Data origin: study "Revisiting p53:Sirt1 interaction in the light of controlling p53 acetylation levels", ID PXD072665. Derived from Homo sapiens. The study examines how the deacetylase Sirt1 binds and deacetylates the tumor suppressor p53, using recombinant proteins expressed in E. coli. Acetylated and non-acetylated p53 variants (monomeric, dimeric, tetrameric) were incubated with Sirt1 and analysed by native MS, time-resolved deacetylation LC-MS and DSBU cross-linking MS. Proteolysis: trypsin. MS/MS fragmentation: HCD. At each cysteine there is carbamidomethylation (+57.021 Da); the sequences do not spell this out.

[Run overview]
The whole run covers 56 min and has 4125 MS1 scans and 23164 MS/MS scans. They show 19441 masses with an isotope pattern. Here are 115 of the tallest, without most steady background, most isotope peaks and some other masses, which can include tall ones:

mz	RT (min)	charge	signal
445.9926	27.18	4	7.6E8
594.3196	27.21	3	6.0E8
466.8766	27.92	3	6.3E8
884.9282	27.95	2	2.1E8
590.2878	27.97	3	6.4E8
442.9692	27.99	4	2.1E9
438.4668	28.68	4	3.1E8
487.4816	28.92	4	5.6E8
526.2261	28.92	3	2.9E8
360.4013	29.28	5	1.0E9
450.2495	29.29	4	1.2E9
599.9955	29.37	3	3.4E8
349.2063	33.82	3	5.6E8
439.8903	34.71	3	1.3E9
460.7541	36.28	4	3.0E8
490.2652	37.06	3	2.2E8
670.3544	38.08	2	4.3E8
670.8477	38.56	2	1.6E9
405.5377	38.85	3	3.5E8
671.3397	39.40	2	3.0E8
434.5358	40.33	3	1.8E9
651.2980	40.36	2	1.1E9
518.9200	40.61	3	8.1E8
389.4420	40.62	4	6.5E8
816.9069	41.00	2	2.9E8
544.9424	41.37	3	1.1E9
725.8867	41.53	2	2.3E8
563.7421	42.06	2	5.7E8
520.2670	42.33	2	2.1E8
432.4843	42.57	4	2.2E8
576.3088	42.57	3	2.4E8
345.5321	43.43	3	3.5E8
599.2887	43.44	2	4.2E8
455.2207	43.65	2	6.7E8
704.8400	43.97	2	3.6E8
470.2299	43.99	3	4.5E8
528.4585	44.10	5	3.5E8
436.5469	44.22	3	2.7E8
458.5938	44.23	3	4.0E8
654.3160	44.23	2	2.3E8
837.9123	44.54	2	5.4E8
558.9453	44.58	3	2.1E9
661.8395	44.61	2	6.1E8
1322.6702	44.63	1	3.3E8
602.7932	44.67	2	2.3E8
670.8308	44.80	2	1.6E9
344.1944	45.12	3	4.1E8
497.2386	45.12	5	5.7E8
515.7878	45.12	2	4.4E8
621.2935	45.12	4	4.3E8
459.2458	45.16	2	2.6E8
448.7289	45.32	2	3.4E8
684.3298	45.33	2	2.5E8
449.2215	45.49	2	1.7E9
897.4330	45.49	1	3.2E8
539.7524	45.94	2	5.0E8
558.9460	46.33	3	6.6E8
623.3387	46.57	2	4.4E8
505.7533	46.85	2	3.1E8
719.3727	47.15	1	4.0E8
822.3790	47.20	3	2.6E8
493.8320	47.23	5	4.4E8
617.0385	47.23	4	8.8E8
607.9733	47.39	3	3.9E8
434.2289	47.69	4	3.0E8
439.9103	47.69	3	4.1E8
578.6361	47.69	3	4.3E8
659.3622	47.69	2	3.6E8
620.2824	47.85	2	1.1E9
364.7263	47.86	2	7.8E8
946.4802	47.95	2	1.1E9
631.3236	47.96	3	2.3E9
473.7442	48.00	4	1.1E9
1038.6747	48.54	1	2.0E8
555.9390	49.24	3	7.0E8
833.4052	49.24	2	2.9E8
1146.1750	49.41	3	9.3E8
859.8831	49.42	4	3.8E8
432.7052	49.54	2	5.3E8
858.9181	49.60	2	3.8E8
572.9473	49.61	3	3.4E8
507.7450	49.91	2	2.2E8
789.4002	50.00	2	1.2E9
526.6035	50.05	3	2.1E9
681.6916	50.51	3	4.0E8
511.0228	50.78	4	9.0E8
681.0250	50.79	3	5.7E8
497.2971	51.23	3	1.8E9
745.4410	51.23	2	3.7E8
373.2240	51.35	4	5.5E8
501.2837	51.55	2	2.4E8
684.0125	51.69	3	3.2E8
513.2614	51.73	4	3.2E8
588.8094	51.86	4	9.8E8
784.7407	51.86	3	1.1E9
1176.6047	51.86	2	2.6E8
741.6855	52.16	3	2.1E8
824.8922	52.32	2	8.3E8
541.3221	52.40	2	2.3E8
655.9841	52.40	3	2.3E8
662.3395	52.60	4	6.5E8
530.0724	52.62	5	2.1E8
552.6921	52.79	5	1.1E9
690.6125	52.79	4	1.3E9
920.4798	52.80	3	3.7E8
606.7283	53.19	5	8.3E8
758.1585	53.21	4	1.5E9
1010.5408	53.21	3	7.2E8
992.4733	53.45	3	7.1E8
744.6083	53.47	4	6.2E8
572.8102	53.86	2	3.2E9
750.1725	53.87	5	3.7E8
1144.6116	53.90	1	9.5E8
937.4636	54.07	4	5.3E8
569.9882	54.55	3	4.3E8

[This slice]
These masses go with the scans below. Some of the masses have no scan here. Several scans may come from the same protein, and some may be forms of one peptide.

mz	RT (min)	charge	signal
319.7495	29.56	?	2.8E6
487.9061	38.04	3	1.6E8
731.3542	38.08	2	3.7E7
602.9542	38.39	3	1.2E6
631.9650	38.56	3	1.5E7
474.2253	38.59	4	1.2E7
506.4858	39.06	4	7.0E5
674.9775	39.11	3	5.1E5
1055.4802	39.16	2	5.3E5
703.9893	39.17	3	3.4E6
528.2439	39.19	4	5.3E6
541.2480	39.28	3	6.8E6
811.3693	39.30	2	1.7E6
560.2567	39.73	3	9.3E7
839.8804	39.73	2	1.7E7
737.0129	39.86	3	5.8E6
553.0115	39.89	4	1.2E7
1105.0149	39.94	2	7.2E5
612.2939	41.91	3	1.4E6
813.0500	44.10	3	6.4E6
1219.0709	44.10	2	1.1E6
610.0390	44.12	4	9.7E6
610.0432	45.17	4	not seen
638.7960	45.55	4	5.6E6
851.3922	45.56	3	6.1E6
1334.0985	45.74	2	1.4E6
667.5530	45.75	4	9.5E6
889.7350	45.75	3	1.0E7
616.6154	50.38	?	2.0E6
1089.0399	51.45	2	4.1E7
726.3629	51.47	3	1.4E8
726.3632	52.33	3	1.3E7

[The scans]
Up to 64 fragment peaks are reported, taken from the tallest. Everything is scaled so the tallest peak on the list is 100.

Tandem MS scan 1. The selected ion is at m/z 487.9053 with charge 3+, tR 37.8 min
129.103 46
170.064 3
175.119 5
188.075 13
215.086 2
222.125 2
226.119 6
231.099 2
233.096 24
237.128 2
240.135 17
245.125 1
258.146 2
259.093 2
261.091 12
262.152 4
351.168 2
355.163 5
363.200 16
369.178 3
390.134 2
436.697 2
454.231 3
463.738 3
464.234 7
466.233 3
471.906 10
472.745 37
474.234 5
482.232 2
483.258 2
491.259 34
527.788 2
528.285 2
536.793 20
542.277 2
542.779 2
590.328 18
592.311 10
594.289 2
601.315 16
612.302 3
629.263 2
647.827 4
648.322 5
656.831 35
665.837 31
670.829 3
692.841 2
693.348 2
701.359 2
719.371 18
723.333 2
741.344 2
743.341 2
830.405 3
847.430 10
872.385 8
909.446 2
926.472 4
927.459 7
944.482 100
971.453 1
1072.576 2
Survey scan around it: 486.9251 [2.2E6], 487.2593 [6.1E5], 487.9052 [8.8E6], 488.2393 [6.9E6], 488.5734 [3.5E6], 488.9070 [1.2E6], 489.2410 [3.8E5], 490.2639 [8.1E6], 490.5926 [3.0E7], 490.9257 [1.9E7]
Suggested sequence: MEEKPQEVQTSR (0.99)
Interpreted peaks: 175.119 -> y(1), 262.152 -> y(2), 363.200 -> y(3), 491.259 -> y(4), 590.328 -> y(5), 719.371 -> y(6), 847.430 -> y(7), 944.482 -> y(8), 472.745 -> y(8)(2+), 1072.576 -> y(9), 536.793 -> y(9)(2+), 601.315 -> y(10)(2+), 665.837 -> y(11)(2+), 261.091 -> b(2), 390.134 -> b(3), 743.341 -> b(6), 872.385 -> b(7), 436.697 -> b(7)(2+), 971.453 -> b(8), 245.125 -> y(2)-NH3, 474.234 -> y(4)-NH3, 237.128 -> y(4)-H2O(2+), 701.359 -> y(6)-H2O, 830.405 -> y(7)-NH3, 926.472 -> y(8)-H2O, 927.459 -> y(8)-NH3, 463.738 -> y(8)-H2O(2+), 464.234 -> y(8)-NH3(2+), 527.788 -> y(9)-H2O(2+), 528.285 -> y(9)-NH3(2+), 592.311 -> y(10)-H2O(2+), 656.831 -> y(11)-H2O(2+), 233.096 -> a(2), 482.232 -> p-NH3(3+), 226.119 -> int. PQ, 231.099 -> int. EE-CO, 240.135 -> int. EK-H2O, 258.146 -> int. EK, 259.093 -> int. EE, 355.163 -> int. PQE, 454.231 -> int. PQEV, 483.258 -> int. EKPQ

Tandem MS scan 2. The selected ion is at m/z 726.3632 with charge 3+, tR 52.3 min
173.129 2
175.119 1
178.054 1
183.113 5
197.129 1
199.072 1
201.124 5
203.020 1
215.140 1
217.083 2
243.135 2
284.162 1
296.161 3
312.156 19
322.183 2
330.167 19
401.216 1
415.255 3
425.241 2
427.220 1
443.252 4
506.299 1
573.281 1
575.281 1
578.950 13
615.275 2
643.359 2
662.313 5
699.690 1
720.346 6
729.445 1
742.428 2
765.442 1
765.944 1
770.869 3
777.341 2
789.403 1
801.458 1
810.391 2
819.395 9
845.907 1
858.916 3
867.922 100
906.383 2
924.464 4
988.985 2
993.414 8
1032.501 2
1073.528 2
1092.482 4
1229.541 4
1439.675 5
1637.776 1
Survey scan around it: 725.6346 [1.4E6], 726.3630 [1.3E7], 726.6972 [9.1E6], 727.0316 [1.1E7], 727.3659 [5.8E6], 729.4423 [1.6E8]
Suggested sequence: LSELPPTPLHVSEDSSSPER (0.99)
Interpreted peaks: 175.119 -> y(1), 401.216 -> y(3), 575.281 -> y(5), 662.313 -> y(6), 777.341 -> y(7), 906.383 -> y(8), 993.414 -> y(9), 1092.482 -> y(10), 1229.541 -> y(11), 615.275 -> y(11)(2+), 1439.675 -> y(13), 720.346 -> y(13)(2+), 770.869 -> y(14)(2+), 1637.776 -> y(15), 819.395 -> y(15)(2+), 867.922 -> y(16)(2+), 924.464 -> y(17)(2+), 988.985 -> y(18)(2+), 1032.501 -> y(19)(2+), 201.124 -> b(2), 330.167 -> b(3), 443.252 -> b(4), 810.391 -> y(15)-H2O(2+), 858.916 -> y(16)-H2O(2+), 183.113 -> b(2)-H2O, 312.156 -> b(3)-H2O, 425.241 -> b(4)-H2O, 173.129 -> a(2), 415.255 -> a(4), 199.072 -> int. SE-H2O, 215.140 -> int. EL-CO, 217.083 -> int. SE, 243.135 -> int. EL, 296.161 -> int. PPT, 427.220 -> int. SELP, 506.299 -> int. PPTPL, 643.359 -> int. PPTPLH

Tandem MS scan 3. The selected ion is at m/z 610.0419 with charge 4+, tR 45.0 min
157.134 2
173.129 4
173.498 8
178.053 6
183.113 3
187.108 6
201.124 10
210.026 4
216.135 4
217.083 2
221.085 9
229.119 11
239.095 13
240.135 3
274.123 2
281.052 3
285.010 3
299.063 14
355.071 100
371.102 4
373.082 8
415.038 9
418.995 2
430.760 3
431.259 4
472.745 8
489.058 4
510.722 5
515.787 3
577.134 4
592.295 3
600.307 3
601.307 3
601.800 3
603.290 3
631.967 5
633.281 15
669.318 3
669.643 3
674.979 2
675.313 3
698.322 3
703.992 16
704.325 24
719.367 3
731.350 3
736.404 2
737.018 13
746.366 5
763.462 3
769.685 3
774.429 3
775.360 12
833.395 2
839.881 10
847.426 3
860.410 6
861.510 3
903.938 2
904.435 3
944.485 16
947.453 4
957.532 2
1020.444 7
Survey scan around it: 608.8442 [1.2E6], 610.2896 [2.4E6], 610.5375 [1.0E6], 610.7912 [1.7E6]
Compared with scan 1, the neutral mass is about 975.44 Da heavier. Shared peaks include that scan's y(6), y(7), y(8), y(8)(2+) and y(10)(2+).
Suggested sequence: LDVSESKGCMEEKPQEVQTSR (0.99)
Interpreted peaks: 719.367 -> y(6), 847.426 -> y(7), 944.485 -> y(8), 472.745 -> y(8)(2+), 601.307 -> y(10)(2+), 731.350 -> y(12)(2+), 839.881 -> y(14)(2+), 903.938 -> y(15)(2+), 947.453 -> y(16)(2+), 631.967 -> y(16)(3+), 674.979 -> y(17)(3+), 703.992 -> y(18)(3+), 737.018 -> y(19)(3+), 775.360 -> y(20)(3+), 229.119 -> b(2), 592.295 -> y(10)-H2O(2+), 201.124 -> a(2), 675.313 -> y(17)(3+) iso1, 704.325 -> y(18)(3+) iso1, 904.435 -> y(15)(2+) iso1

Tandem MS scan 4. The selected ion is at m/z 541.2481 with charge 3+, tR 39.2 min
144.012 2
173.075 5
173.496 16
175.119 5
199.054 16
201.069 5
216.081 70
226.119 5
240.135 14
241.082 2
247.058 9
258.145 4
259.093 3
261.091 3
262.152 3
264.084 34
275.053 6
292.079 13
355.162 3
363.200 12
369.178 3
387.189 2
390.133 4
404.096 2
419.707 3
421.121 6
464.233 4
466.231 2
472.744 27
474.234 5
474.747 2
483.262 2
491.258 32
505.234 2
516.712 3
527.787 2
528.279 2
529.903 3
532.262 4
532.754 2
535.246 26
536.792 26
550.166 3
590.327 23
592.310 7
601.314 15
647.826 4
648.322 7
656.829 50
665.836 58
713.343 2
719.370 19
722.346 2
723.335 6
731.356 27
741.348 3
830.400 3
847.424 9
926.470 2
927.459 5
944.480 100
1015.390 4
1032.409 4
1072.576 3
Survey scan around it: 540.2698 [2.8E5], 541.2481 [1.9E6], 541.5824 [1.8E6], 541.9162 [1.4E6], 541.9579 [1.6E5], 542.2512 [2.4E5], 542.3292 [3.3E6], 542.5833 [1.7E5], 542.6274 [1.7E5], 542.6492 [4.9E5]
Against scan 1, this peptide measures about 160.03 Da heavier. Shared peaks include scan 1's y(6), y(7), y(8), y(8)(2+), y(9), y(9)(2+), y(10)(2+) and y(11)(2+). Moved by the same mass, divided by the ion's charge: scan 1's b(2) to 421.121 (b(3) here), b(3) to 550.166 (b(4) here), b(7) to 1032.409 (b(8) here), b(7)(2+) to 516.712 (b(8)(2+) here).
Suggested sequence: CMEEKPQEVQTSR (0.99)
Interpreted peaks: 175.119 -> y(1), 262.152 -> y(2), 363.200 -> y(3), 491.258 -> y(4), 590.327 -> y(5), 719.370 -> y(6), 847.424 -> y(7), 944.480 -> y(8), 472.744 -> y(8)(2+), 1072.576 -> y(9), 536.792 -> y(9)(2+), 601.314 -> y(10)(2+), 665.836 -> y(11)(2+), 731.356 -> y(12)(2+), 292.079 -> b(2), 421.121 -> b(3), 550.166 -> b(4), 1032.409 -> b(8), 516.712 -> b(8)(2+), 474.234 -> y(4)-NH3, 830.400 -> y(7)-NH3, 926.470 -> y(8)-H2O, 927.459 -> y(8)-NH3, 464.233 -> y(8)-NH3(2+), 527.787 -> y(9)-H2O(2+), 528.279 -> y(9)-NH3(2+), 592.310 -> y(10)-H2O(2+), 656.829 -> y(11)-H2O(2+), 722.346 -> y(12)-H2O(2+), 1015.390 -> b(8)-NH3, 264.084 -> a(2), 535.246 -> p-H2O(3+), 226.119 -> int. PQ, 240.135 -> int. EK-H2O, 241.082 -> int. EE-H2O, 258.145 -> int. EK, 259.093 -> int. EE, 261.091 -> int. ME, 355.162 -> int. PQE, 369.178 -> int. EEK-H2O, 387.189 -> int. EEK, 390.133 -> int. MEE

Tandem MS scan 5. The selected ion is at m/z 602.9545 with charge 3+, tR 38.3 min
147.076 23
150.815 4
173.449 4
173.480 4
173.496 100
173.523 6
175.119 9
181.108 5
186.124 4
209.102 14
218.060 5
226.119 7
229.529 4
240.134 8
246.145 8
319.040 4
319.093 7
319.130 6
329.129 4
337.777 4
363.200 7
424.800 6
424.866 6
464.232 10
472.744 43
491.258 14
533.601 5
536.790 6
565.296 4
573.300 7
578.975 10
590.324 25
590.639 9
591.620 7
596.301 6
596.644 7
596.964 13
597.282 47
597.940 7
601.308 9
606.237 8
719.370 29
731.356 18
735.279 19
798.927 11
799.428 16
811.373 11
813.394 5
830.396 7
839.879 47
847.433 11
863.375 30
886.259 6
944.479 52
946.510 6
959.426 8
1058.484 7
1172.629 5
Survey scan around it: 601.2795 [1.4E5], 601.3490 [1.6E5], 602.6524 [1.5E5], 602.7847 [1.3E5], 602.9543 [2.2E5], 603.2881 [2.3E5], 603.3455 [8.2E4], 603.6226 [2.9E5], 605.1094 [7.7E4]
Relative to scan 4, this peptide measures about 185.12 Da heavier. The peaks in common include that scan's y(5), y(6), y(7), y(8), y(8)(2+), y(9)(2+), y(10)(2+) and y(12)(2+). Shifted by that mass: that scan's b(3) to 606.237 (b(5) here), b(4) to 735.279 (b(6) here).
Suggested sequence: KGCMEEKPQEVQTSR (0.99)
Interpreted peaks: 175.119 -> y(1), 363.200 -> y(3), 491.258 -> y(4), 590.324 -> y(5), 719.370 -> y(6), 847.433 -> y(7), 944.479 -> y(8), 472.744 -> y(8)(2+), 536.790 -> y(9)(2+), 601.308 -> y(10)(2+), 731.356 -> y(12)(2+), 811.373 -> y(13)(2+), 839.879 -> y(14)(2+), 186.124 -> b(2), 606.237 -> b(5), 735.279 -> b(6), 863.375 -> b(7), 573.300 -> y(5)-NH3, 830.396 -> y(7)-NH3, 464.232 -> y(8)-NH3(2+), 329.129 -> b(3)-NH3, 597.282 -> p-NH3(3+), 218.060 -> int. GC, 226.119 -> int. PQ

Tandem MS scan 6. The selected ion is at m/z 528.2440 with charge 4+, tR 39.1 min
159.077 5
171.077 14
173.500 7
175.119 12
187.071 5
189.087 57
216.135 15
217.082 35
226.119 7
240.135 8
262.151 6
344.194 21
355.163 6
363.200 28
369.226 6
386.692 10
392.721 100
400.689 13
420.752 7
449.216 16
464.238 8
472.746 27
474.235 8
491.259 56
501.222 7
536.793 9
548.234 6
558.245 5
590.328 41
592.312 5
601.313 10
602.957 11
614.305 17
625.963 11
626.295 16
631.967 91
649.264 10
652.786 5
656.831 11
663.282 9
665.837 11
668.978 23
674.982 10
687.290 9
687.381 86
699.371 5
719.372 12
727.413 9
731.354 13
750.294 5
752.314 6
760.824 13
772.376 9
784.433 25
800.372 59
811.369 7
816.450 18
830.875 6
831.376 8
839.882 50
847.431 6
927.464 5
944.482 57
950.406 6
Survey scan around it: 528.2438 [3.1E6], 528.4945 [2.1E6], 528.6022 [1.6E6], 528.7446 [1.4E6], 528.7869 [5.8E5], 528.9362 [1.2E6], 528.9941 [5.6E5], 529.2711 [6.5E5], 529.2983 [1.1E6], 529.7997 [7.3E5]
Compared with scan 5, this peptide measures about 303.11 Da heavier. The peaks in common include scan 5's y(7), y(8), y(8)(2+), y(9)(2+), y(10)(2+), y(12)(2+), y(13)(2+) and y(14)(2+).
Suggested sequence: SESKGCMEEKPQEVQTSR (0.99)
Interpreted peaks: 175.119 -> y(1), 262.151 -> y(2), 363.200 -> y(3), 491.259 -> y(4), 590.328 -> y(5), 719.372 -> y(6), 847.431 -> y(7), 944.482 -> y(8), 472.746 -> y(8)(2+), 536.793 -> y(9)(2+), 601.313 -> y(10)(2+), 665.837 -> y(11)(2+), 731.354 -> y(12)(2+), 811.369 -> y(13)(2+), 839.882 -> y(14)(2+), 602.957 -> y(15)(3+), 631.967 -> y(16)(3+), 674.982 -> y(17)(3+), 217.082 -> b(2), 649.264 -> b(6), 760.824 -> b(13)(2+), 474.235 -> y(4)-NH3, 927.464 -> y(8)-NH3, 592.312 -> y(10)-H2O(2+), 656.831 -> y(11)-H2O(2+), 830.875 -> y(14)-H2O(2+), 831.376 -> y(14)-NH3(2+), 752.314 -> b(13)-NH3(2+), 189.087 -> a(2), 216.135 -> int. SK, 226.119 -> int. PQ, 355.163 -> int. PQE

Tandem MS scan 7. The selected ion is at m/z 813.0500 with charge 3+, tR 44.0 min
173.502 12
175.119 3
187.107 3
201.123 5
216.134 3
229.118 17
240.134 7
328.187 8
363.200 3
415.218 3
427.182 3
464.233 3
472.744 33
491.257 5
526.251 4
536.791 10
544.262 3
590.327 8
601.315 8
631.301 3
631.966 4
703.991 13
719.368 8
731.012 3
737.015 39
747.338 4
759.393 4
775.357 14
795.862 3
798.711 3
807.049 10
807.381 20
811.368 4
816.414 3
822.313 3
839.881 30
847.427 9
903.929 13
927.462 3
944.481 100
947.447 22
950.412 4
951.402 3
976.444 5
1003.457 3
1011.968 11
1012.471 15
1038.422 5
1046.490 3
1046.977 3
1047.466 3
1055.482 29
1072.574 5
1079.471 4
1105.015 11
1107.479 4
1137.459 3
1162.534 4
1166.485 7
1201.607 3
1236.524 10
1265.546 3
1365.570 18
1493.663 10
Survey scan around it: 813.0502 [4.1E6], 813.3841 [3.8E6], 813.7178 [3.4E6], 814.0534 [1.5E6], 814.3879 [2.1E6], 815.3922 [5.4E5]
The same neutral mass as scan 3, at another charge. Shared peaks include that scan's y(8)(2+), y(10)(2+), y(14)(2+), y(15)(2+), y(16)(2+), y(18)(3+), y(19)(3+) and y(20)(3+).
Suggested sequence: LDVSESKGCMEEKPQEVQTSR (0.99)
Interpreted peaks: 175.119 -> y(1), 363.200 -> y(3), 491.257 -> y(4), 590.327 -> y(5), 719.368 -> y(6), 847.427 -> y(7), 944.481 -> y(8), 472.744 -> y(8)(2+), 1072.574 -> y(9), 536.791 -> y(9)(2+), 1201.607 -> y(10), 601.315 -> y(10)(2+), 811.368 -> y(13)(2+), 839.881 -> y(14)(2+), 903.929 -> y(15)(2+), 947.447 -> y(16)(2+), 1011.968 -> y(17)(2+), 1055.482 -> y(18)(2+), 703.991 -> y(18)(3+), 1105.015 -> y(19)(2+), 737.015 -> y(19)(3+), 1162.534 -> y(20)(2+), 775.357 -> y(20)(3+), 229.118 -> b(2), 328.187 -> b(3), 415.218 -> b(4), 544.262 -> b(5), 631.301 -> b(6), 759.393 -> b(7), 816.414 -> b(8), 976.444 -> b(9), 1107.479 -> b(10), 1236.524 -> b(11), 1365.570 -> b(12), 1493.663 -> b(13), 747.338 -> b(13)(2+), 795.862 -> b(14)(2+), 927.462 -> y(8)-NH3, 464.233 -> y(8)-NH3(2+), 1003.457 -> y(17)-NH3(2+), 1046.977 -> y(18)-NH3(2+), 526.251 -> b(5)-H2O, 201.123 -> a(2), 807.049 -> p-H2O(3+), 807.381 -> p-NH3(3+), 187.107 -> int. VS, 216.134 -> int. SK, 1012.471 -> y(17)(2+) iso1

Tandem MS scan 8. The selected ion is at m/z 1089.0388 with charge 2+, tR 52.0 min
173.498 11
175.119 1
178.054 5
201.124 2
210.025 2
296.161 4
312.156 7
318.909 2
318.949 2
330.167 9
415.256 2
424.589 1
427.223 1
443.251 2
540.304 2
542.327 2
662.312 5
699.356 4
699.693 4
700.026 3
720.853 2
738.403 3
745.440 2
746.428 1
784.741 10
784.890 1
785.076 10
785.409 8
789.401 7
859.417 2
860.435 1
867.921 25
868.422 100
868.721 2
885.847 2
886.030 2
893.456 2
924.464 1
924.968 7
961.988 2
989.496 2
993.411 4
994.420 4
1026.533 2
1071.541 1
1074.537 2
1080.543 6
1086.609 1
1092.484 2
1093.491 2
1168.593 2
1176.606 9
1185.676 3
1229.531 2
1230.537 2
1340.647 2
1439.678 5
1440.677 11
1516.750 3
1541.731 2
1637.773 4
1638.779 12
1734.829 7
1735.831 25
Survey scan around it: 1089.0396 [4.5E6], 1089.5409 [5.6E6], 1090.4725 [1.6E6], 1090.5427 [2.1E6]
Same neutral mass as scan 2, in a different charge state and at about the same time. The peaks in common include that scan's y(1), y(6), y(9), y(10), y(13), y(15), y(16)(2+) and y(17)(2+).
Suggested sequence: LSELPPTPLHVSEDSSSPER (0.99)
Interpreted peaks: 175.119 -> y(1), 662.312 -> y(6), 993.411 -> y(9), 1092.484 -> y(10), 1439.678 -> y(13), 1637.773 -> y(15), 1734.829 -> y(16), 867.921 -> y(16)(2+), 924.464 -> y(17)(2+), 201.124 -> b(2), 330.167 -> b(3), 443.251 -> b(4), 540.304 -> b(5), 738.403 -> b(7), 312.156 -> b(3)-H2O, 415.256 -> a(4), 296.161 -> int. PPT, 427.223 -> int. SELP, 994.420 -> y(9) iso1, 1093.491 -> y(10) iso1

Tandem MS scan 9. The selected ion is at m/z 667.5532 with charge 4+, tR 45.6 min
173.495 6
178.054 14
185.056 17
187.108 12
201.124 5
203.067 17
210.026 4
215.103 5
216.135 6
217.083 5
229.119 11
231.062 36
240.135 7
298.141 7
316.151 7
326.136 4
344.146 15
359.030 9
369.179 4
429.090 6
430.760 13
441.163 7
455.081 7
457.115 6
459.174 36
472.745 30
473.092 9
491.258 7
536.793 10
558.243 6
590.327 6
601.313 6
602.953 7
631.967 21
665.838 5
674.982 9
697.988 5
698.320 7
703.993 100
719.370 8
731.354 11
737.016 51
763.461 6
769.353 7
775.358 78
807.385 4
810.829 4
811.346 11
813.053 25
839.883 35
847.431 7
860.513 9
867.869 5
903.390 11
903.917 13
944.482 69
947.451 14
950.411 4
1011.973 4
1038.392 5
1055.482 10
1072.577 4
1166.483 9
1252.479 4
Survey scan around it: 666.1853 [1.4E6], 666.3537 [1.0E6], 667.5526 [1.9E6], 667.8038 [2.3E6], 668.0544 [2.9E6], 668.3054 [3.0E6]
Relative to scan 3, the neutral mass is about 230.05 Da heavier. Recurring here: scan 3's y(12)(2+), y(14)(2+), y(16)(2+), y(16)(3+), y(17)(3+), y(18)(3+), y(19)(3+) and y(20)(3+). Shifted by that mass: that scan's b(2) to 459.174 (b(4) here).
Suggested sequence: DDLDVSESKGCMEEKPQEVQTSR (0.99)
Interpreted peaks: 491.258 -> y(4), 590.327 -> y(5), 719.370 -> y(6), 847.431 -> y(7), 944.482 -> y(8), 472.745 -> y(8)(2+), 1072.577 -> y(9), 536.793 -> y(9)(2+), 601.313 -> y(10)(2+), 665.838 -> y(11)(2+), 731.354 -> y(12)(2+), 839.883 -> y(14)(2+), 602.953 -> y(15)(3+), 947.451 -> y(16)(2+), 631.967 -> y(16)(3+), 1011.973 -> y(17)(2+), 674.982 -> y(17)(3+), 1055.482 -> y(18)(2+), 703.993 -> y(18)(3+), 737.016 -> y(19)(3+), 775.358 -> y(20)(3+), 813.053 -> y(21)(3+), 231.062 -> b(2), 344.146 -> b(3), 459.174 -> b(4), 558.243 -> b(5), 326.136 -> b(3)-H2O, 441.163 -> b(4)-H2O, 203.067 -> a(2), 316.151 -> a(3), 187.108 -> int. VS, 201.124 -> int. DL-CO, 215.103 -> int. DV, 216.135 -> int. SK, 217.083 -> int. SE, 229.119 -> int. DL

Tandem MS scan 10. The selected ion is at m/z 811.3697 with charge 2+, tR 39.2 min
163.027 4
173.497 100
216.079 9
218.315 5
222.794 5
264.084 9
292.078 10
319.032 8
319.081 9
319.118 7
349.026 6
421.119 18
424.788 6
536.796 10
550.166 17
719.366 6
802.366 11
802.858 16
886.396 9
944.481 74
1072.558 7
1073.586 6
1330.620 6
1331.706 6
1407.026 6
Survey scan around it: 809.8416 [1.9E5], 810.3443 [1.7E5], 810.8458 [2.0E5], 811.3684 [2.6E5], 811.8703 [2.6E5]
Same neutral mass as scan 4, at another charge and at about the same time. Recurring here: scan 4's b(2), b(3), b(4), y(6), y(8), y(9) and y(9)(2+).
Suggested sequence: CMEEKPQEVQTSR (0.90)
Interpreted peaks: 719.366 -> y(6), 944.481 -> y(8), 1072.558 -> y(9), 536.796 -> y(9)(2+), 292.078 -> b(2), 421.119 -> b(3), 550.166 -> b(4), 264.084 -> a(2), 802.366 -> p-H2O(2+), 802.858 -> p-NH3(2+)

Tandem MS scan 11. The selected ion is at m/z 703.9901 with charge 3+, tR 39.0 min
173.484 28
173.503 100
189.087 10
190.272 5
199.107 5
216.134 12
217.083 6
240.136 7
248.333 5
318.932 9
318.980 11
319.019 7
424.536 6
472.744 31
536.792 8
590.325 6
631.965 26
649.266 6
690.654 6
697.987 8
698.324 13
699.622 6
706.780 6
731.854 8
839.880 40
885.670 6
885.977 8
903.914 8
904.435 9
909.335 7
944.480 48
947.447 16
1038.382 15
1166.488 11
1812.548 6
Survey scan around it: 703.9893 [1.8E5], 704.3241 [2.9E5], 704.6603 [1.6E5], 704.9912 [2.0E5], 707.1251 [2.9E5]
The same neutral mass as scan 6, in a different charge state and at about the same time. The peaks in common include scan 6's b(2), b(6), y(5), y(8), y(8)(2+), y(9)(2+), y(14)(2+) and y(16)(3+).
Suggested sequence: SESKGCMEEKPQEVQTSR (0.90)
Interpreted peaks: 590.325 -> y(5), 944.480 -> y(8), 472.744 -> y(8)(2+), 536.792 -> y(9)(2+), 839.880 -> y(14)(2+), 903.914 -> y(15)(2+), 947.447 -> y(16)(2+), 631.965 -> y(16)(3+), 217.083 -> b(2), 649.266 -> b(6), 909.335 -> b(8), 1038.382 -> b(9), 1166.488 -> b(10), 189.087 -> a(2), 697.987 -> p-H2O(3+), 698.324 -> p-NH3(3+), 216.134 -> int. SK

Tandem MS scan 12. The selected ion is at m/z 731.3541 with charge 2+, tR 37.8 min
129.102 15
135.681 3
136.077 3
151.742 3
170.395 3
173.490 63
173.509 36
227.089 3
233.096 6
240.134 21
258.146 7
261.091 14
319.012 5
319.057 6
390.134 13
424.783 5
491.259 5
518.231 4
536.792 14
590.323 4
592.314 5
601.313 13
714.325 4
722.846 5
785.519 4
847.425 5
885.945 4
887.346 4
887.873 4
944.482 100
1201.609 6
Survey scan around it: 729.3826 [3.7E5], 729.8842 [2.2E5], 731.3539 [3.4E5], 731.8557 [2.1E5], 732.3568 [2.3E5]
Same neutral mass as scan 1, in a different charge state and at about the same time. The peaks in common include scan 1's b(2), b(3), y(4), y(5), y(7), y(8), y(9)(2+) and y(10)(2+).
Suggested sequence: MEEKPQEVQTSR (0.99)
Interpreted peaks: 491.259 -> y(4), 590.323 -> y(5), 847.425 -> y(7), 944.482 -> y(8), 536.792 -> y(9)(2+), 1201.609 -> y(10), 601.313 -> y(10)(2+), 261.091 -> b(2), 390.134 -> b(3), 518.231 -> b(4), 592.314 -> y(10)-H2O(2+), 233.096 -> a(2), 722.846 -> p-NH3(2+), 240.134 -> int. EK-H2O, 258.146 -> int. EK

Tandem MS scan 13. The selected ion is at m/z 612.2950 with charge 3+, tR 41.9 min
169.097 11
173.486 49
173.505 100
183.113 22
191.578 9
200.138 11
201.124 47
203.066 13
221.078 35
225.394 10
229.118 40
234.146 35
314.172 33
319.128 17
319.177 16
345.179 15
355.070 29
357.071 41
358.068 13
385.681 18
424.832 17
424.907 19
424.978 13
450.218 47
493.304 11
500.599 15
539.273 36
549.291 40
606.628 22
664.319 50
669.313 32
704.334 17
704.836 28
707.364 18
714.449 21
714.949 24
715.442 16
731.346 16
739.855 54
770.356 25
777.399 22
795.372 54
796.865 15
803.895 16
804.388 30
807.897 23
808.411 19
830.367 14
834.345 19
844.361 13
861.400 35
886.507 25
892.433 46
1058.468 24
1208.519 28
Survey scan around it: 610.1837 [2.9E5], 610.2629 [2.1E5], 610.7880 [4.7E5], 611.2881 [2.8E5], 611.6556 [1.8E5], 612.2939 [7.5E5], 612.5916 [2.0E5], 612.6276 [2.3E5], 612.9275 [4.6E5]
Suggested sequence: LDQAAKSNDDLDVSESK (0.99)
Interpreted peaks: 234.146 -> y(2), 450.218 -> y(4), 549.291 -> y(5), 664.319 -> y(6), 777.399 -> y(7), 892.433 -> y(8), 1208.519 -> y(11), 704.334 -> y(13)(2+), 739.855 -> y(14)(2+), 803.895 -> y(15)(2+), 861.400 -> y(16)(2+), 229.118 -> b(2), 314.172 -> b(6)(2+), 1058.468 -> b(10), 345.179 -> y(3)-H2O, 731.346 -> y(14)-NH3(2+), 795.372 -> y(15)-NH3(2+), 201.124 -> a(2), 606.628 -> p-NH3(3+), 200.138 -> int. AK, 704.836 -> y(13)(2+) iso1

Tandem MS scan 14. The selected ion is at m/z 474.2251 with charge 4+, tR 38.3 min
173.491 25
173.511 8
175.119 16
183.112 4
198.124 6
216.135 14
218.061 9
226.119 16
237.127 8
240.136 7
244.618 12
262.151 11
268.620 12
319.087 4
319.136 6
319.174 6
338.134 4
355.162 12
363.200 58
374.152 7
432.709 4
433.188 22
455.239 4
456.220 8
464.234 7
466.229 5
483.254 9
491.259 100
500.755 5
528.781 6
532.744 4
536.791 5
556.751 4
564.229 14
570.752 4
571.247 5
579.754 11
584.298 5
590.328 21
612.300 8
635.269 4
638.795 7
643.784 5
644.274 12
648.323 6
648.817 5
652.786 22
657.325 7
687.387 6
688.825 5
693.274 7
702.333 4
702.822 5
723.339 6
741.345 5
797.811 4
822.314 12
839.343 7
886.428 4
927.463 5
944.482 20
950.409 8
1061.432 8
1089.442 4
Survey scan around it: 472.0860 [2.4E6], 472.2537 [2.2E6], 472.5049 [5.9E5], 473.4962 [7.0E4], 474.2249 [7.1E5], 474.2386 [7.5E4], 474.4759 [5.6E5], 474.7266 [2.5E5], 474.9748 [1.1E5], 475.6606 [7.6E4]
Against scan 5, this peptide measures about 87.03 Da heavier. Recurring here: scan 5's y(1), y(3), y(4), y(5), y(8) and y(9)(2+). Moved by the same mass: that scan's b(5) to 693.274 (b(6) here), b(6) to 822.314 (b(7) here), b(7) to 950.409 (b(8) here).
Suggested sequence: SKGCMEEKPQEVQTSR (0.99)
Interpreted peaks: 175.119 -> y(1), 262.151 -> y(2), 363.200 -> y(3), 491.259 -> y(4), 590.328 -> y(5), 944.482 -> y(8), 536.791 -> y(9)(2+), 216.135 -> b(2), 433.188 -> b(4), 564.229 -> b(5), 693.274 -> b(6), 822.314 -> b(7), 950.409 -> b(8), 652.786 -> b(11)(2+), 237.127 -> y(4)-H2O(2+), 927.463 -> y(8)-NH3, 464.234 -> y(8)-NH3(2+), 657.325 -> y(11)-NH3(2+), 198.124 -> b(2)-H2O, 338.134 -> b(6)-H2O(2+), 579.754 -> b(10)-NH3(2+), 643.784 -> b(11)-H2O(2+), 644.274 -> b(11)-NH3(2+), 218.061 -> int. GC, 226.119 -> int. PQ, 355.162 -> int. PQE, 483.254 -> int. EKPQ

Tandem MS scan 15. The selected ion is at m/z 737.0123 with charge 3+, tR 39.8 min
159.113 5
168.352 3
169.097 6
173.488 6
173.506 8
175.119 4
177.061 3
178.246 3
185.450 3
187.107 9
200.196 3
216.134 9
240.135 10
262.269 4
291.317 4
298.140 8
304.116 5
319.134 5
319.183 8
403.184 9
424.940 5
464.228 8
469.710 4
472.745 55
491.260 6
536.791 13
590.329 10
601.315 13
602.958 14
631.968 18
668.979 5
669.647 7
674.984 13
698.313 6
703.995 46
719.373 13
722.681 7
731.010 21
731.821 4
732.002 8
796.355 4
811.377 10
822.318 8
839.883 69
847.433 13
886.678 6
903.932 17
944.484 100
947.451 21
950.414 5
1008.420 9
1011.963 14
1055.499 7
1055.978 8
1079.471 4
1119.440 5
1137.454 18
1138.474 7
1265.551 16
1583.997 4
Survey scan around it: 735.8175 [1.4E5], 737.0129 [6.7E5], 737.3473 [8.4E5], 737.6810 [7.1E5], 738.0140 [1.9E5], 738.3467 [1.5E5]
Relative to scan 11, the neutral mass is about 99.07 Da heavier. The peaks in common include scan 11's y(5), y(8), y(8)(2+), y(9)(2+), y(14)(2+), y(15)(2+), y(16)(2+) and y(16)(3+). Moved by the same mass: scan 11's b(8) to 1008.420 (b(9) here), b(9) to 1137.454 (b(10) here), b(10) to 1265.551 (b(11) here).
Suggested sequence: VSESKGCMEEKPQEVQTSR (0.99)
Interpreted peaks: 175.119 -> y(1), 491.260 -> y(4), 590.329 -> y(5), 719.373 -> y(6), 847.433 -> y(7), 944.484 -> y(8), 472.745 -> y(8)(2+), 536.791 -> y(9)(2+), 601.315 -> y(10)(2+), 811.377 -> y(13)(2+), 839.883 -> y(14)(2+), 903.932 -> y(15)(2+), 947.451 -> y(16)(2+), 631.968 -> y(16)(3+), 1011.963 -> y(17)(2+), 674.984 -> y(17)(3+), 1055.499 -> y(18)(2+), 703.995 -> y(18)(3+), 187.107 -> b(2), 403.184 -> b(4), 1008.420 -> b(9), 1137.454 -> b(10), 1265.551 -> b(11), 464.228 -> y(8)-NH3(2+), 169.097 -> b(2)-H2O, 298.140 -> b(3)-H2O, 1119.440 -> b(10)-H2O, 159.113 -> a(2), 731.010 -> p-H2O(3+), 216.134 -> int. SK, 304.116 -> int. SES

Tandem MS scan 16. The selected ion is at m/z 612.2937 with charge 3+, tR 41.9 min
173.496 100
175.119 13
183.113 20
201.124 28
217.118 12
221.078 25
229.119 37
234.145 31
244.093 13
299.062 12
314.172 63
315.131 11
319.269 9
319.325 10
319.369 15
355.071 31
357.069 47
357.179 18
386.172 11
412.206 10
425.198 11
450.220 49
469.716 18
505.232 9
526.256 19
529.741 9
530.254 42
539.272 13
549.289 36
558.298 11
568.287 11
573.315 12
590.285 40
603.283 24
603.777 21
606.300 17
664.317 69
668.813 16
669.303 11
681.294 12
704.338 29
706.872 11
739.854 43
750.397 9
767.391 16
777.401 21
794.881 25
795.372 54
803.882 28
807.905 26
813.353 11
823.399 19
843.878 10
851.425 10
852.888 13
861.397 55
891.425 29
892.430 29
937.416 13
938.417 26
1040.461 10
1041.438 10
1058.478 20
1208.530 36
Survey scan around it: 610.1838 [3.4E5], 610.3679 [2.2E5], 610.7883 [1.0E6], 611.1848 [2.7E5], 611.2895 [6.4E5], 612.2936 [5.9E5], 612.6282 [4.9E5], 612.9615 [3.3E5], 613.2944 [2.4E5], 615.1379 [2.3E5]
The same precursor as scan 13 and at about the same time. The peaks in common include scan 13's y(6), y(7), y(8), y(11), y(13)(2+), y(14)(2+), y(15)(2+) and y(16)(2+).
Suggested sequence: LDQAAKSNDDLDVSESK (0.99)
Interpreted peaks: 234.145 -> y(2), 450.220 -> y(4), 549.289 -> y(5), 664.317 -> y(6), 777.401 -> y(7), 892.430 -> y(8), 1208.530 -> y(11), 668.813 -> y(12)(2+), 704.338 -> y(13)(2+), 739.854 -> y(14)(2+), 803.882 -> y(15)(2+), 861.397 -> y(16)(2+), 229.119 -> b(2), 357.179 -> b(3), 1058.478 -> b(10), 529.741 -> b(10)(2+), 217.118 -> y(2)-NH3, 794.881 -> y(15)-H2O(2+), 795.372 -> y(15)-NH3(2+), 852.888 -> y(16)-NH3(2+), 1040.461 -> b(10)-H2O, 201.124 -> a(2), 244.093 -> int. DQ, 315.131 -> int. DQA

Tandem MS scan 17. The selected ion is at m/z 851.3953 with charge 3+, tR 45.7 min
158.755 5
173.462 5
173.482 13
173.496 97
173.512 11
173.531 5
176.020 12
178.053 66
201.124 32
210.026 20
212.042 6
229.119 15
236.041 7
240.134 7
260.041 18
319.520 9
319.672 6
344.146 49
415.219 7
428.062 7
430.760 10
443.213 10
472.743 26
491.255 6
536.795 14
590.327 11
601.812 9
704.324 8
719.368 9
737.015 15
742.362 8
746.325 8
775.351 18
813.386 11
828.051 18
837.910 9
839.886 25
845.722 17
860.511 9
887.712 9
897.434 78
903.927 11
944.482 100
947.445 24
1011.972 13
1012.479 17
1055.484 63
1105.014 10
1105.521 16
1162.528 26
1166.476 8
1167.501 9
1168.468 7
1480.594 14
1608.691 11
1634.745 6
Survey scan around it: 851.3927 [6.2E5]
Compared with scan 9, this peptide measures about 115.02 Da lighter. The peaks in common include scan 9's y(8)(2+), y(9)(2+), y(14)(2+), y(16)(2+), y(17)(2+), y(18)(2+), y(19)(3+) and y(20)(3+). Moved by the same mass: scan 9's b(4) to 344.146 (b(3) here), b(5) to 443.213 (b(4) here).
Suggested sequence: DLDVSESKGCMEEKPQEVQTSR (0.99)
Interpreted peaks: 491.255 -> y(4), 590.327 -> y(5), 719.368 -> y(6), 944.482 -> y(8), 472.743 -> y(8)(2+), 536.795 -> y(9)(2+), 839.886 -> y(14)(2+), 903.927 -> y(15)(2+), 947.445 -> y(16)(2+), 1011.972 -> y(17)(2+), 1055.484 -> y(18)(2+), 1105.014 -> y(19)(2+), 737.015 -> y(19)(3+), 1162.528 -> y(20)(2+), 775.351 -> y(20)(3+), 229.119 -> b(2), 344.146 -> b(3), 443.213 -> b(4), 746.325 -> b(7), 1480.594 -> b(13), 1608.691 -> b(14), 201.124 -> a(2), 415.219 -> a(4), 845.722 -> p-NH3(3+), 1012.479 -> y(17)(2+) iso1, 1105.521 -> y(19)(2+) iso1

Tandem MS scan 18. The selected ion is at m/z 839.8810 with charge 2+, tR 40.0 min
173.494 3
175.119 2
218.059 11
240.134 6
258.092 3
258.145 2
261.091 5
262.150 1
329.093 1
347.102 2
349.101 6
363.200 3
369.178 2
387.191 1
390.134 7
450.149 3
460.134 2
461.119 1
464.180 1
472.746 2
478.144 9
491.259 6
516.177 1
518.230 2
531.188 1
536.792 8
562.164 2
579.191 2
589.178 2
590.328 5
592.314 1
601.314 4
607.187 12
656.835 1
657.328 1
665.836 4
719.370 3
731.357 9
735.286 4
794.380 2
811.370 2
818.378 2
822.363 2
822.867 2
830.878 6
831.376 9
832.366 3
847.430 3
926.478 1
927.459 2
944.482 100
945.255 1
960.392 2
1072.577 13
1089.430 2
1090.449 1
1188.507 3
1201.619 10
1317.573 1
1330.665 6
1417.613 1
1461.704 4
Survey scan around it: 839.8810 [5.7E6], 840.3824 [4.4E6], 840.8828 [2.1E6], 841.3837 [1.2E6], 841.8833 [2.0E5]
Compared with scan 10, the neutral mass is about 57.02 Da heavier. Shared peaks include that scan's y(6), y(8), y(9) and y(9)(2+). Shifted by that mass: scan 10's b(2) to 349.101 (b(3) here), b(3) to 478.144 (b(4) here), b(4) to 607.187 (b(5) here).
Suggested sequence: GCMEEKPQEVQTSR (0.99)
Interpreted peaks: 175.119 -> y(1), 262.150 -> y(2), 363.200 -> y(3), 491.259 -> y(4), 590.328 -> y(5), 719.370 -> y(6), 847.430 -> y(7), 944.482 -> y(8), 472.746 -> y(8)(2+), 1072.577 -> y(9), 536.792 -> y(9)(2+), 1201.619 -> y(10), 601.314 -> y(10)(2+), 1330.665 -> y(11), 665.836 -> y(11)(2+), 1461.704 -> y(12), 731.357 -> y(12)(2+), 811.370 -> y(13)(2+), 218.059 -> b(2), 349.101 -> b(3), 478.144 -> b(4), 607.187 -> b(5), 735.286 -> b(6), 960.392 -> b(8), 1089.430 -> b(9), 1188.507 -> b(10), 1417.613 -> b(12), 926.478 -> y(8)-H2O, 927.459 -> y(8)-NH3, 592.314 -> y(10)-H2O(2+), 656.835 -> y(11)-H2O(2+), 657.328 -> y(11)-NH3(2+), 460.134 -> b(4)-H2O, 589.178 -> b(5)-H2O, 450.149 -> a(4), 579.191 -> a(5), 830.878 -> p-H2O(2+), 831.376 -> p-NH3(2+), 240.134 -> int. EK-H2O, 258.145 -> int. EK, 261.091 -> int. ME, 369.178 -> int. EEK-H2O, 387.191 -> int. EEK, 390.134 -> int. MEE, 518.230 -> int. MEEK

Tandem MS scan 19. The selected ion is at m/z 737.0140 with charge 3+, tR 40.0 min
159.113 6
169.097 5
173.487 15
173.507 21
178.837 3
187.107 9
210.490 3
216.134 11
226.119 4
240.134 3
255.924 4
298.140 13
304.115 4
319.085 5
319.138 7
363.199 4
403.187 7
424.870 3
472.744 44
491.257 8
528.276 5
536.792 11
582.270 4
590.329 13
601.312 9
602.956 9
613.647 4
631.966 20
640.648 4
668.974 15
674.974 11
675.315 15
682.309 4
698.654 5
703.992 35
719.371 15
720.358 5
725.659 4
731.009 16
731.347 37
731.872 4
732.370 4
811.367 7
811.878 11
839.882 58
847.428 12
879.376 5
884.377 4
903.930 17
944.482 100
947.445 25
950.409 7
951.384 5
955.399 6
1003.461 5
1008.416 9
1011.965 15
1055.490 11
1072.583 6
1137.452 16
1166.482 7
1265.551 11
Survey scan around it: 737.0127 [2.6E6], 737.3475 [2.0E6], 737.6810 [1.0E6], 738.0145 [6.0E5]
The same precursor as scan 15 and at about the same time. The peaks in common include that scan's y(13)(2+), y(14)(2+), y(15)(2+), y(16)(2+), y(16)(3+), y(17)(2+), y(18)(2+) and y(18)(3+).
Suggested sequence: VSESKGCMEEKPQEVQTSR (0.99)
Interpreted peaks: 363.199 -> y(3), 491.257 -> y(4), 590.329 -> y(5), 719.371 -> y(6), 847.428 -> y(7), 944.482 -> y(8), 472.744 -> y(8)(2+), 1072.583 -> y(9), 536.792 -> y(9)(2+), 601.312 -> y(10)(2+), 731.347 -> y(12)(2+), 811.367 -> y(13)(2+), 839.882 -> y(14)(2+), 903.930 -> y(15)(2+), 947.445 -> y(16)(2+), 631.966 -> y(16)(3+), 1011.965 -> y(17)(2+), 1055.490 -> y(18)(2+), 703.992 -> y(18)(3+), 187.107 -> b(2), 403.187 -> b(4), 879.376 -> b(8), 1008.416 -> b(9), 1137.452 -> b(10), 1265.551 -> b(11), 528.276 -> y(9)-NH3(2+), 1003.461 -> y(17)-NH3(2+), 169.097 -> b(2)-H2O, 298.140 -> b(3)-H2O, 159.113 -> a(2), 731.009 -> p-H2O(3+), 216.134 -> int. SK, 226.119 -> int. PQ, 304.115 -> int. SES

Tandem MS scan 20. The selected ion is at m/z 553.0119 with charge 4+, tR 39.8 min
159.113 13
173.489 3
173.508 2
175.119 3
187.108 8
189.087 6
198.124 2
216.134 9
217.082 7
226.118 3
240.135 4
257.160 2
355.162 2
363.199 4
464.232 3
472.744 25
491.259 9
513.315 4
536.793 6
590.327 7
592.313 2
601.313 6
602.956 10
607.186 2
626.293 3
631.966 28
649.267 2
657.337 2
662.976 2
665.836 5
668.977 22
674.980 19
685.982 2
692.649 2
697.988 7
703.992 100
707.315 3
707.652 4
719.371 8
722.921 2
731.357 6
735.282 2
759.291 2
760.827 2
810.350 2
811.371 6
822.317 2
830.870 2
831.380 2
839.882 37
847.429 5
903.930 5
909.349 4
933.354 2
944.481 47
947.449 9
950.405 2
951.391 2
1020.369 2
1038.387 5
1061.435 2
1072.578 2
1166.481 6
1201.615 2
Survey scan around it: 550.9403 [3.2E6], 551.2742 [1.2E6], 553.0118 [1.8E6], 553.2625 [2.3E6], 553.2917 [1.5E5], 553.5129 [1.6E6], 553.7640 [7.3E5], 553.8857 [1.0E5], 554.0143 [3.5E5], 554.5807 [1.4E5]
The same neutral mass as scan 19, at another charge and at about the same time. Recurring here: scan 19's y(10)(2+), y(12)(2+), y(13)(2+), y(14)(2+), y(15)(2+), y(16)(2+), y(16)(3+) and y(18)(3+).
Suggested sequence: VSESKGCMEEKPQEVQTSR (0.99)
Interpreted peaks: 175.119 -> y(1), 363.199 -> y(3), 491.259 -> y(4), 590.327 -> y(5), 719.371 -> y(6), 847.429 -> y(7), 944.481 -> y(8), 472.744 -> y(8)(2+), 1072.578 -> y(9), 536.793 -> y(9)(2+), 1201.615 -> y(10), 601.313 -> y(10)(2+), 665.836 -> y(11)(2+), 731.357 -> y(12)(2+), 811.371 -> y(13)(2+), 839.882 -> y(14)(2+), 903.930 -> y(15)(2+), 602.956 -> y(15)(3+), 947.449 -> y(16)(2+), 631.966 -> y(16)(3+), 674.980 -> y(17)(3+), 703.992 -> y(18)(3+), 187.108 -> b(2), 464.232 -> y(8)-NH3(2+), 592.313 -> y(10)-H2O(2+), 830.870 -> y(14)-H2O(2+), 159.113 -> a(2), 189.087 -> int. TS, 198.124 -> int. PQ-CO, 216.134 -> int. SK, 217.082 -> int. SE, 226.118 -> int. PQ, 355.162 -> int. PQE

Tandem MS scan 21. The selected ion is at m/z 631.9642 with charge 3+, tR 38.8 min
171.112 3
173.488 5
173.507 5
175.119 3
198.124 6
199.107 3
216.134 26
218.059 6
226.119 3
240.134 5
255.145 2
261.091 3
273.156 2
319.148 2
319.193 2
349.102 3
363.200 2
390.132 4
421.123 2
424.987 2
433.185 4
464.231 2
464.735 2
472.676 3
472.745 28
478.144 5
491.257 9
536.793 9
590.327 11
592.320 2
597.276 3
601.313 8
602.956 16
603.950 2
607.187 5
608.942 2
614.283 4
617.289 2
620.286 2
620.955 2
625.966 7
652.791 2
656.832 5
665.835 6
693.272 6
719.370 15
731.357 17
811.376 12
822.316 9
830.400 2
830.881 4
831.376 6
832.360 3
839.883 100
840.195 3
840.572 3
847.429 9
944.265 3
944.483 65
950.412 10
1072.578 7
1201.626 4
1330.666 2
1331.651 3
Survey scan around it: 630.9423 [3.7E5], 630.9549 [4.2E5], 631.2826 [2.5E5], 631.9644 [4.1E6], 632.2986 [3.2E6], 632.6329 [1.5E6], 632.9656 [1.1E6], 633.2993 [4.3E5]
Same neutral mass as scan 14, at another charge. Recurring here: that scan's b(8), b(11)(2+), y(1), y(3), y(4), y(5), y(8) and y(9)(2+).
Suggested sequence: SKGCMEEKPQEVQTSR (0.99)
Interpreted peaks: 175.119 -> y(1), 363.200 -> y(3), 491.257 -> y(4), 590.327 -> y(5), 719.370 -> y(6), 847.429 -> y(7), 944.483 -> y(8), 472.745 -> y(8)(2+), 1072.578 -> y(9), 536.793 -> y(9)(2+), 1201.626 -> y(10), 601.313 -> y(10)(2+), 1330.666 -> y(11), 665.835 -> y(11)(2+), 731.357 -> y(12)(2+), 811.376 -> y(13)(2+), 839.883 -> y(14)(2+), 602.956 -> y(15)(3+), 216.134 -> b(2), 273.156 -> b(3), 433.185 -> b(4), 693.272 -> b(6), 822.316 -> b(7), 950.412 -> b(8), 652.791 -> b(11)(2+), 830.400 -> y(7)-NH3, 464.231 -> y(8)-NH3(2+), 656.832 -> y(11)-H2O(2+), 830.881 -> y(14)-H2O(2+), 831.376 -> y(14)-NH3(2+), 198.124 -> b(2)-H2O, 199.107 -> b(2)-NH3, 255.145 -> b(3)-H2O, 625.966 -> p-H2O(3+), 218.059 -> int. GC, 226.119 -> int. PQ, 261.091 -> int. ME, 349.102 -> int. GCM, 390.132 -> int. MEE, 421.123 -> int. CME, 478.144 -> int. GCME

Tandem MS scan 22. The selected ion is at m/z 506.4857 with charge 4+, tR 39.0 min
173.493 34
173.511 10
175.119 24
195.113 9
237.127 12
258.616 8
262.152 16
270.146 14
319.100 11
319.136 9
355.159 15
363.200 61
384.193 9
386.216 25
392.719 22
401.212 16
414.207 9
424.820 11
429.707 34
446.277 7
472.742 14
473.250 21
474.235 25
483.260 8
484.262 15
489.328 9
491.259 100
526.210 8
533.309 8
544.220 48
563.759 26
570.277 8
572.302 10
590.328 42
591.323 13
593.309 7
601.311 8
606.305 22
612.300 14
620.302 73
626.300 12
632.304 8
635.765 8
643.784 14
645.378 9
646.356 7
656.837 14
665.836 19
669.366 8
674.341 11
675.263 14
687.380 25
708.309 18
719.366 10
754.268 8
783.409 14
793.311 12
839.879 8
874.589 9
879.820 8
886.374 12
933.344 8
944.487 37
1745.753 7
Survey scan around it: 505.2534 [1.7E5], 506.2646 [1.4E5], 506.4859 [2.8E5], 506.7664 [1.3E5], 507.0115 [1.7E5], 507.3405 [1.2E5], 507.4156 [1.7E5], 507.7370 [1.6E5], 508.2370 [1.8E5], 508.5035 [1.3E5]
Compared with scan 6, this peptide measures about 87.03 Da lighter. Shared peaks include that scan's y(4), y(5), y(6), y(8), y(8)(2+), y(10)(2+), y(11)(2+) and y(14)(2+).
Suggested sequence: ESKGCMEEKPQEVQTSR (0.99)
Interpreted peaks: 175.119 -> y(1), 262.152 -> y(2), 363.200 -> y(3), 491.259 -> y(4), 590.328 -> y(5), 719.366 -> y(6), 944.487 -> y(8), 472.742 -> y(8)(2+), 601.311 -> y(10)(2+), 401.212 -> y(10)(3+), 665.836 -> y(11)(2+), 839.879 -> y(14)(2+), 473.250 -> y(4)-H2O, 474.235 -> y(4)-NH3, 237.127 -> y(4)-H2O(2+), 656.837 -> y(11)-H2O(2+), 384.193 -> b(4)-H2O, 544.220 -> b(5)-H2O, 675.263 -> b(6)-H2O, 933.344 -> b(8)-H2O, 643.784 -> b(11)-H2O(2+), 708.309 -> b(12)-H2O(2+), 355.159 -> int. PQE, 483.260 -> int. EKPQ

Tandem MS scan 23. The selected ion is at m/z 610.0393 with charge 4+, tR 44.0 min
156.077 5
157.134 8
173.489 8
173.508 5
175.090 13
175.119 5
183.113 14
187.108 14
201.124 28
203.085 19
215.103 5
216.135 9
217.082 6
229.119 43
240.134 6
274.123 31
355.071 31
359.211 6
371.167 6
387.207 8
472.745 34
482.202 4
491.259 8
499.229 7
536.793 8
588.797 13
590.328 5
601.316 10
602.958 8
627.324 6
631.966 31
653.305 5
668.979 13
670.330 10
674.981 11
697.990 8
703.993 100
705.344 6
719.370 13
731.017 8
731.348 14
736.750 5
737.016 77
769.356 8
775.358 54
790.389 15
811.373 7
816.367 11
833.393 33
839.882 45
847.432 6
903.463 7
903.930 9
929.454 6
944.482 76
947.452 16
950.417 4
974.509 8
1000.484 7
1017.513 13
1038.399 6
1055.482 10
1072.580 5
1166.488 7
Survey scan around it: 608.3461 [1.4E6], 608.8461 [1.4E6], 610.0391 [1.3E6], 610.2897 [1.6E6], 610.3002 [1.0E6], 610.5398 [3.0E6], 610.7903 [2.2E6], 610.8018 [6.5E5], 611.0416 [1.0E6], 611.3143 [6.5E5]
Same neutral mass as scan 7, in a different charge state and at about the same time. Recurring here: scan 7's y(13)(2+), y(14)(2+), y(15)(2+), y(16)(2+), y(18)(2+), y(18)(3+), y(19)(3+) and y(20)(3+).
Suggested sequence: LDVSESKGCMEEKPQEVQTSR (0.99)
Interpreted peaks: 175.119 -> y(1), 491.259 -> y(4), 590.328 -> y(5), 719.370 -> y(6), 847.432 -> y(7), 944.482 -> y(8), 472.745 -> y(8)(2+), 1072.580 -> y(9), 536.793 -> y(9)(2+), 601.316 -> y(10)(2+), 811.373 -> y(13)(2+), 839.882 -> y(14)(2+), 903.930 -> y(15)(2+), 602.958 -> y(15)(3+), 947.452 -> y(16)(2+), 631.966 -> y(16)(3+), 674.981 -> y(17)(3+), 1055.482 -> y(18)(2+), 703.993 -> y(18)(3+), 737.016 -> y(19)(3+), 775.358 -> y(20)(3+), 229.119 -> b(2), 201.124 -> a(2), 187.108 -> int. VS, 215.103 -> int. DV, 216.135 -> int. SK, 217.082 -> int. SE

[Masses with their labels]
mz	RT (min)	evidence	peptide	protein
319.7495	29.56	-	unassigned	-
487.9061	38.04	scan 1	MEEKPQEVQTSR	SIRT1
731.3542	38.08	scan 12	MEEKPQEVQTSR	SIRT1
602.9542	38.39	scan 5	KGCMEEKPQEVQTSR	SIRT1
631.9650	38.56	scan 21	SKGCMEEKPQEVQTSR	SIRT1
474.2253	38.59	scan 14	SKGCMEEKPQEVQTSR	SIRT1
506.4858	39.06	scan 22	ESKGCMEEKPQEVQTSR	SIRT1
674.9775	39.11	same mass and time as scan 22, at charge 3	ESKGCMEEKPQEVQTSR	SIRT1
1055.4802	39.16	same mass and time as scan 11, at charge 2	SESKGCMEEKPQEVQTSR	SIRT1
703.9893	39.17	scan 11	SESKGCMEEKPQEVQTSR	SIRT1
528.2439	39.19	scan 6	SESKGCMEEKPQEVQTSR	SIRT1
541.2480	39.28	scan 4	CMEEKPQEVQTSR	SIRT1
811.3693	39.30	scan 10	CMEEKPQEVQTSR	SIRT1
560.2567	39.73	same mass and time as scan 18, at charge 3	GCMEEKPQEVQTSR	SIRT1
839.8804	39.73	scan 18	GCMEEKPQEVQTSR	SIRT1
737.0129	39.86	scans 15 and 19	VSESKGCMEEKPQEVQTSR	SIRT1
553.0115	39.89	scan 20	VSESKGCMEEKPQEVQTSR	SIRT1
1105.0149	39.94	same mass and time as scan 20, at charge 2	VSESKGCMEEKPQEVQTSR	SIRT1
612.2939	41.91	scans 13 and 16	LDQAAKSNDDLDVSESK	SIRT1
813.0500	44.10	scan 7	LDVSESKGCMEEKPQEVQTSR	SIRT1
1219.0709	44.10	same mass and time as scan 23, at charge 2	LDVSESKGCMEEKPQEVQTSR	SIRT1
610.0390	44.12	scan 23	LDVSESKGCMEEKPQEVQTSR	SIRT1
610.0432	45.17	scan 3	LDVSESKGCMEEKPQEVQTSR	SIRT1
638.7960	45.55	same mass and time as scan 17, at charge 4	DLDVSESKGCMEEKPQEVQTSR	SIRT1
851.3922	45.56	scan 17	DLDVSESKGCMEEKPQEVQTSR	SIRT1
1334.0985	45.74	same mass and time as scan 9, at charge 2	DDLDVSESKGCMEEKPQEVQTSR	SIRT1
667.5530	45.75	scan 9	DDLDVSESKGCMEEKPQEVQTSR	SIRT1
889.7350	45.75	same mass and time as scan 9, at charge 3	DDLDVSESKGCMEEKPQEVQTSR	SIRT1
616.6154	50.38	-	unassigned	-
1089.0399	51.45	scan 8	LSELPPTPLHVSEDSSSPER	SIRT1
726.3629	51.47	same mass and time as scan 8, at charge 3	LSELPPTPLHVSEDSSSPER	SIRT1
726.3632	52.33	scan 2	LSELPPTPLHVSEDSSSPER	SIRT1

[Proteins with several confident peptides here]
- Scans 1, 2, 3, 4, 5, 6, 7, 8, 9, 10, 11, 12, 13, 14, 15, 16, 17, 18, 19, 20, 21, 22 and 23: 13 peptides of NAD-dependent protein deacetylase sirtuin-1 (SIRT1, Q96EB6). These scans cover residues 524-543 and 556-586 of its 747 residues.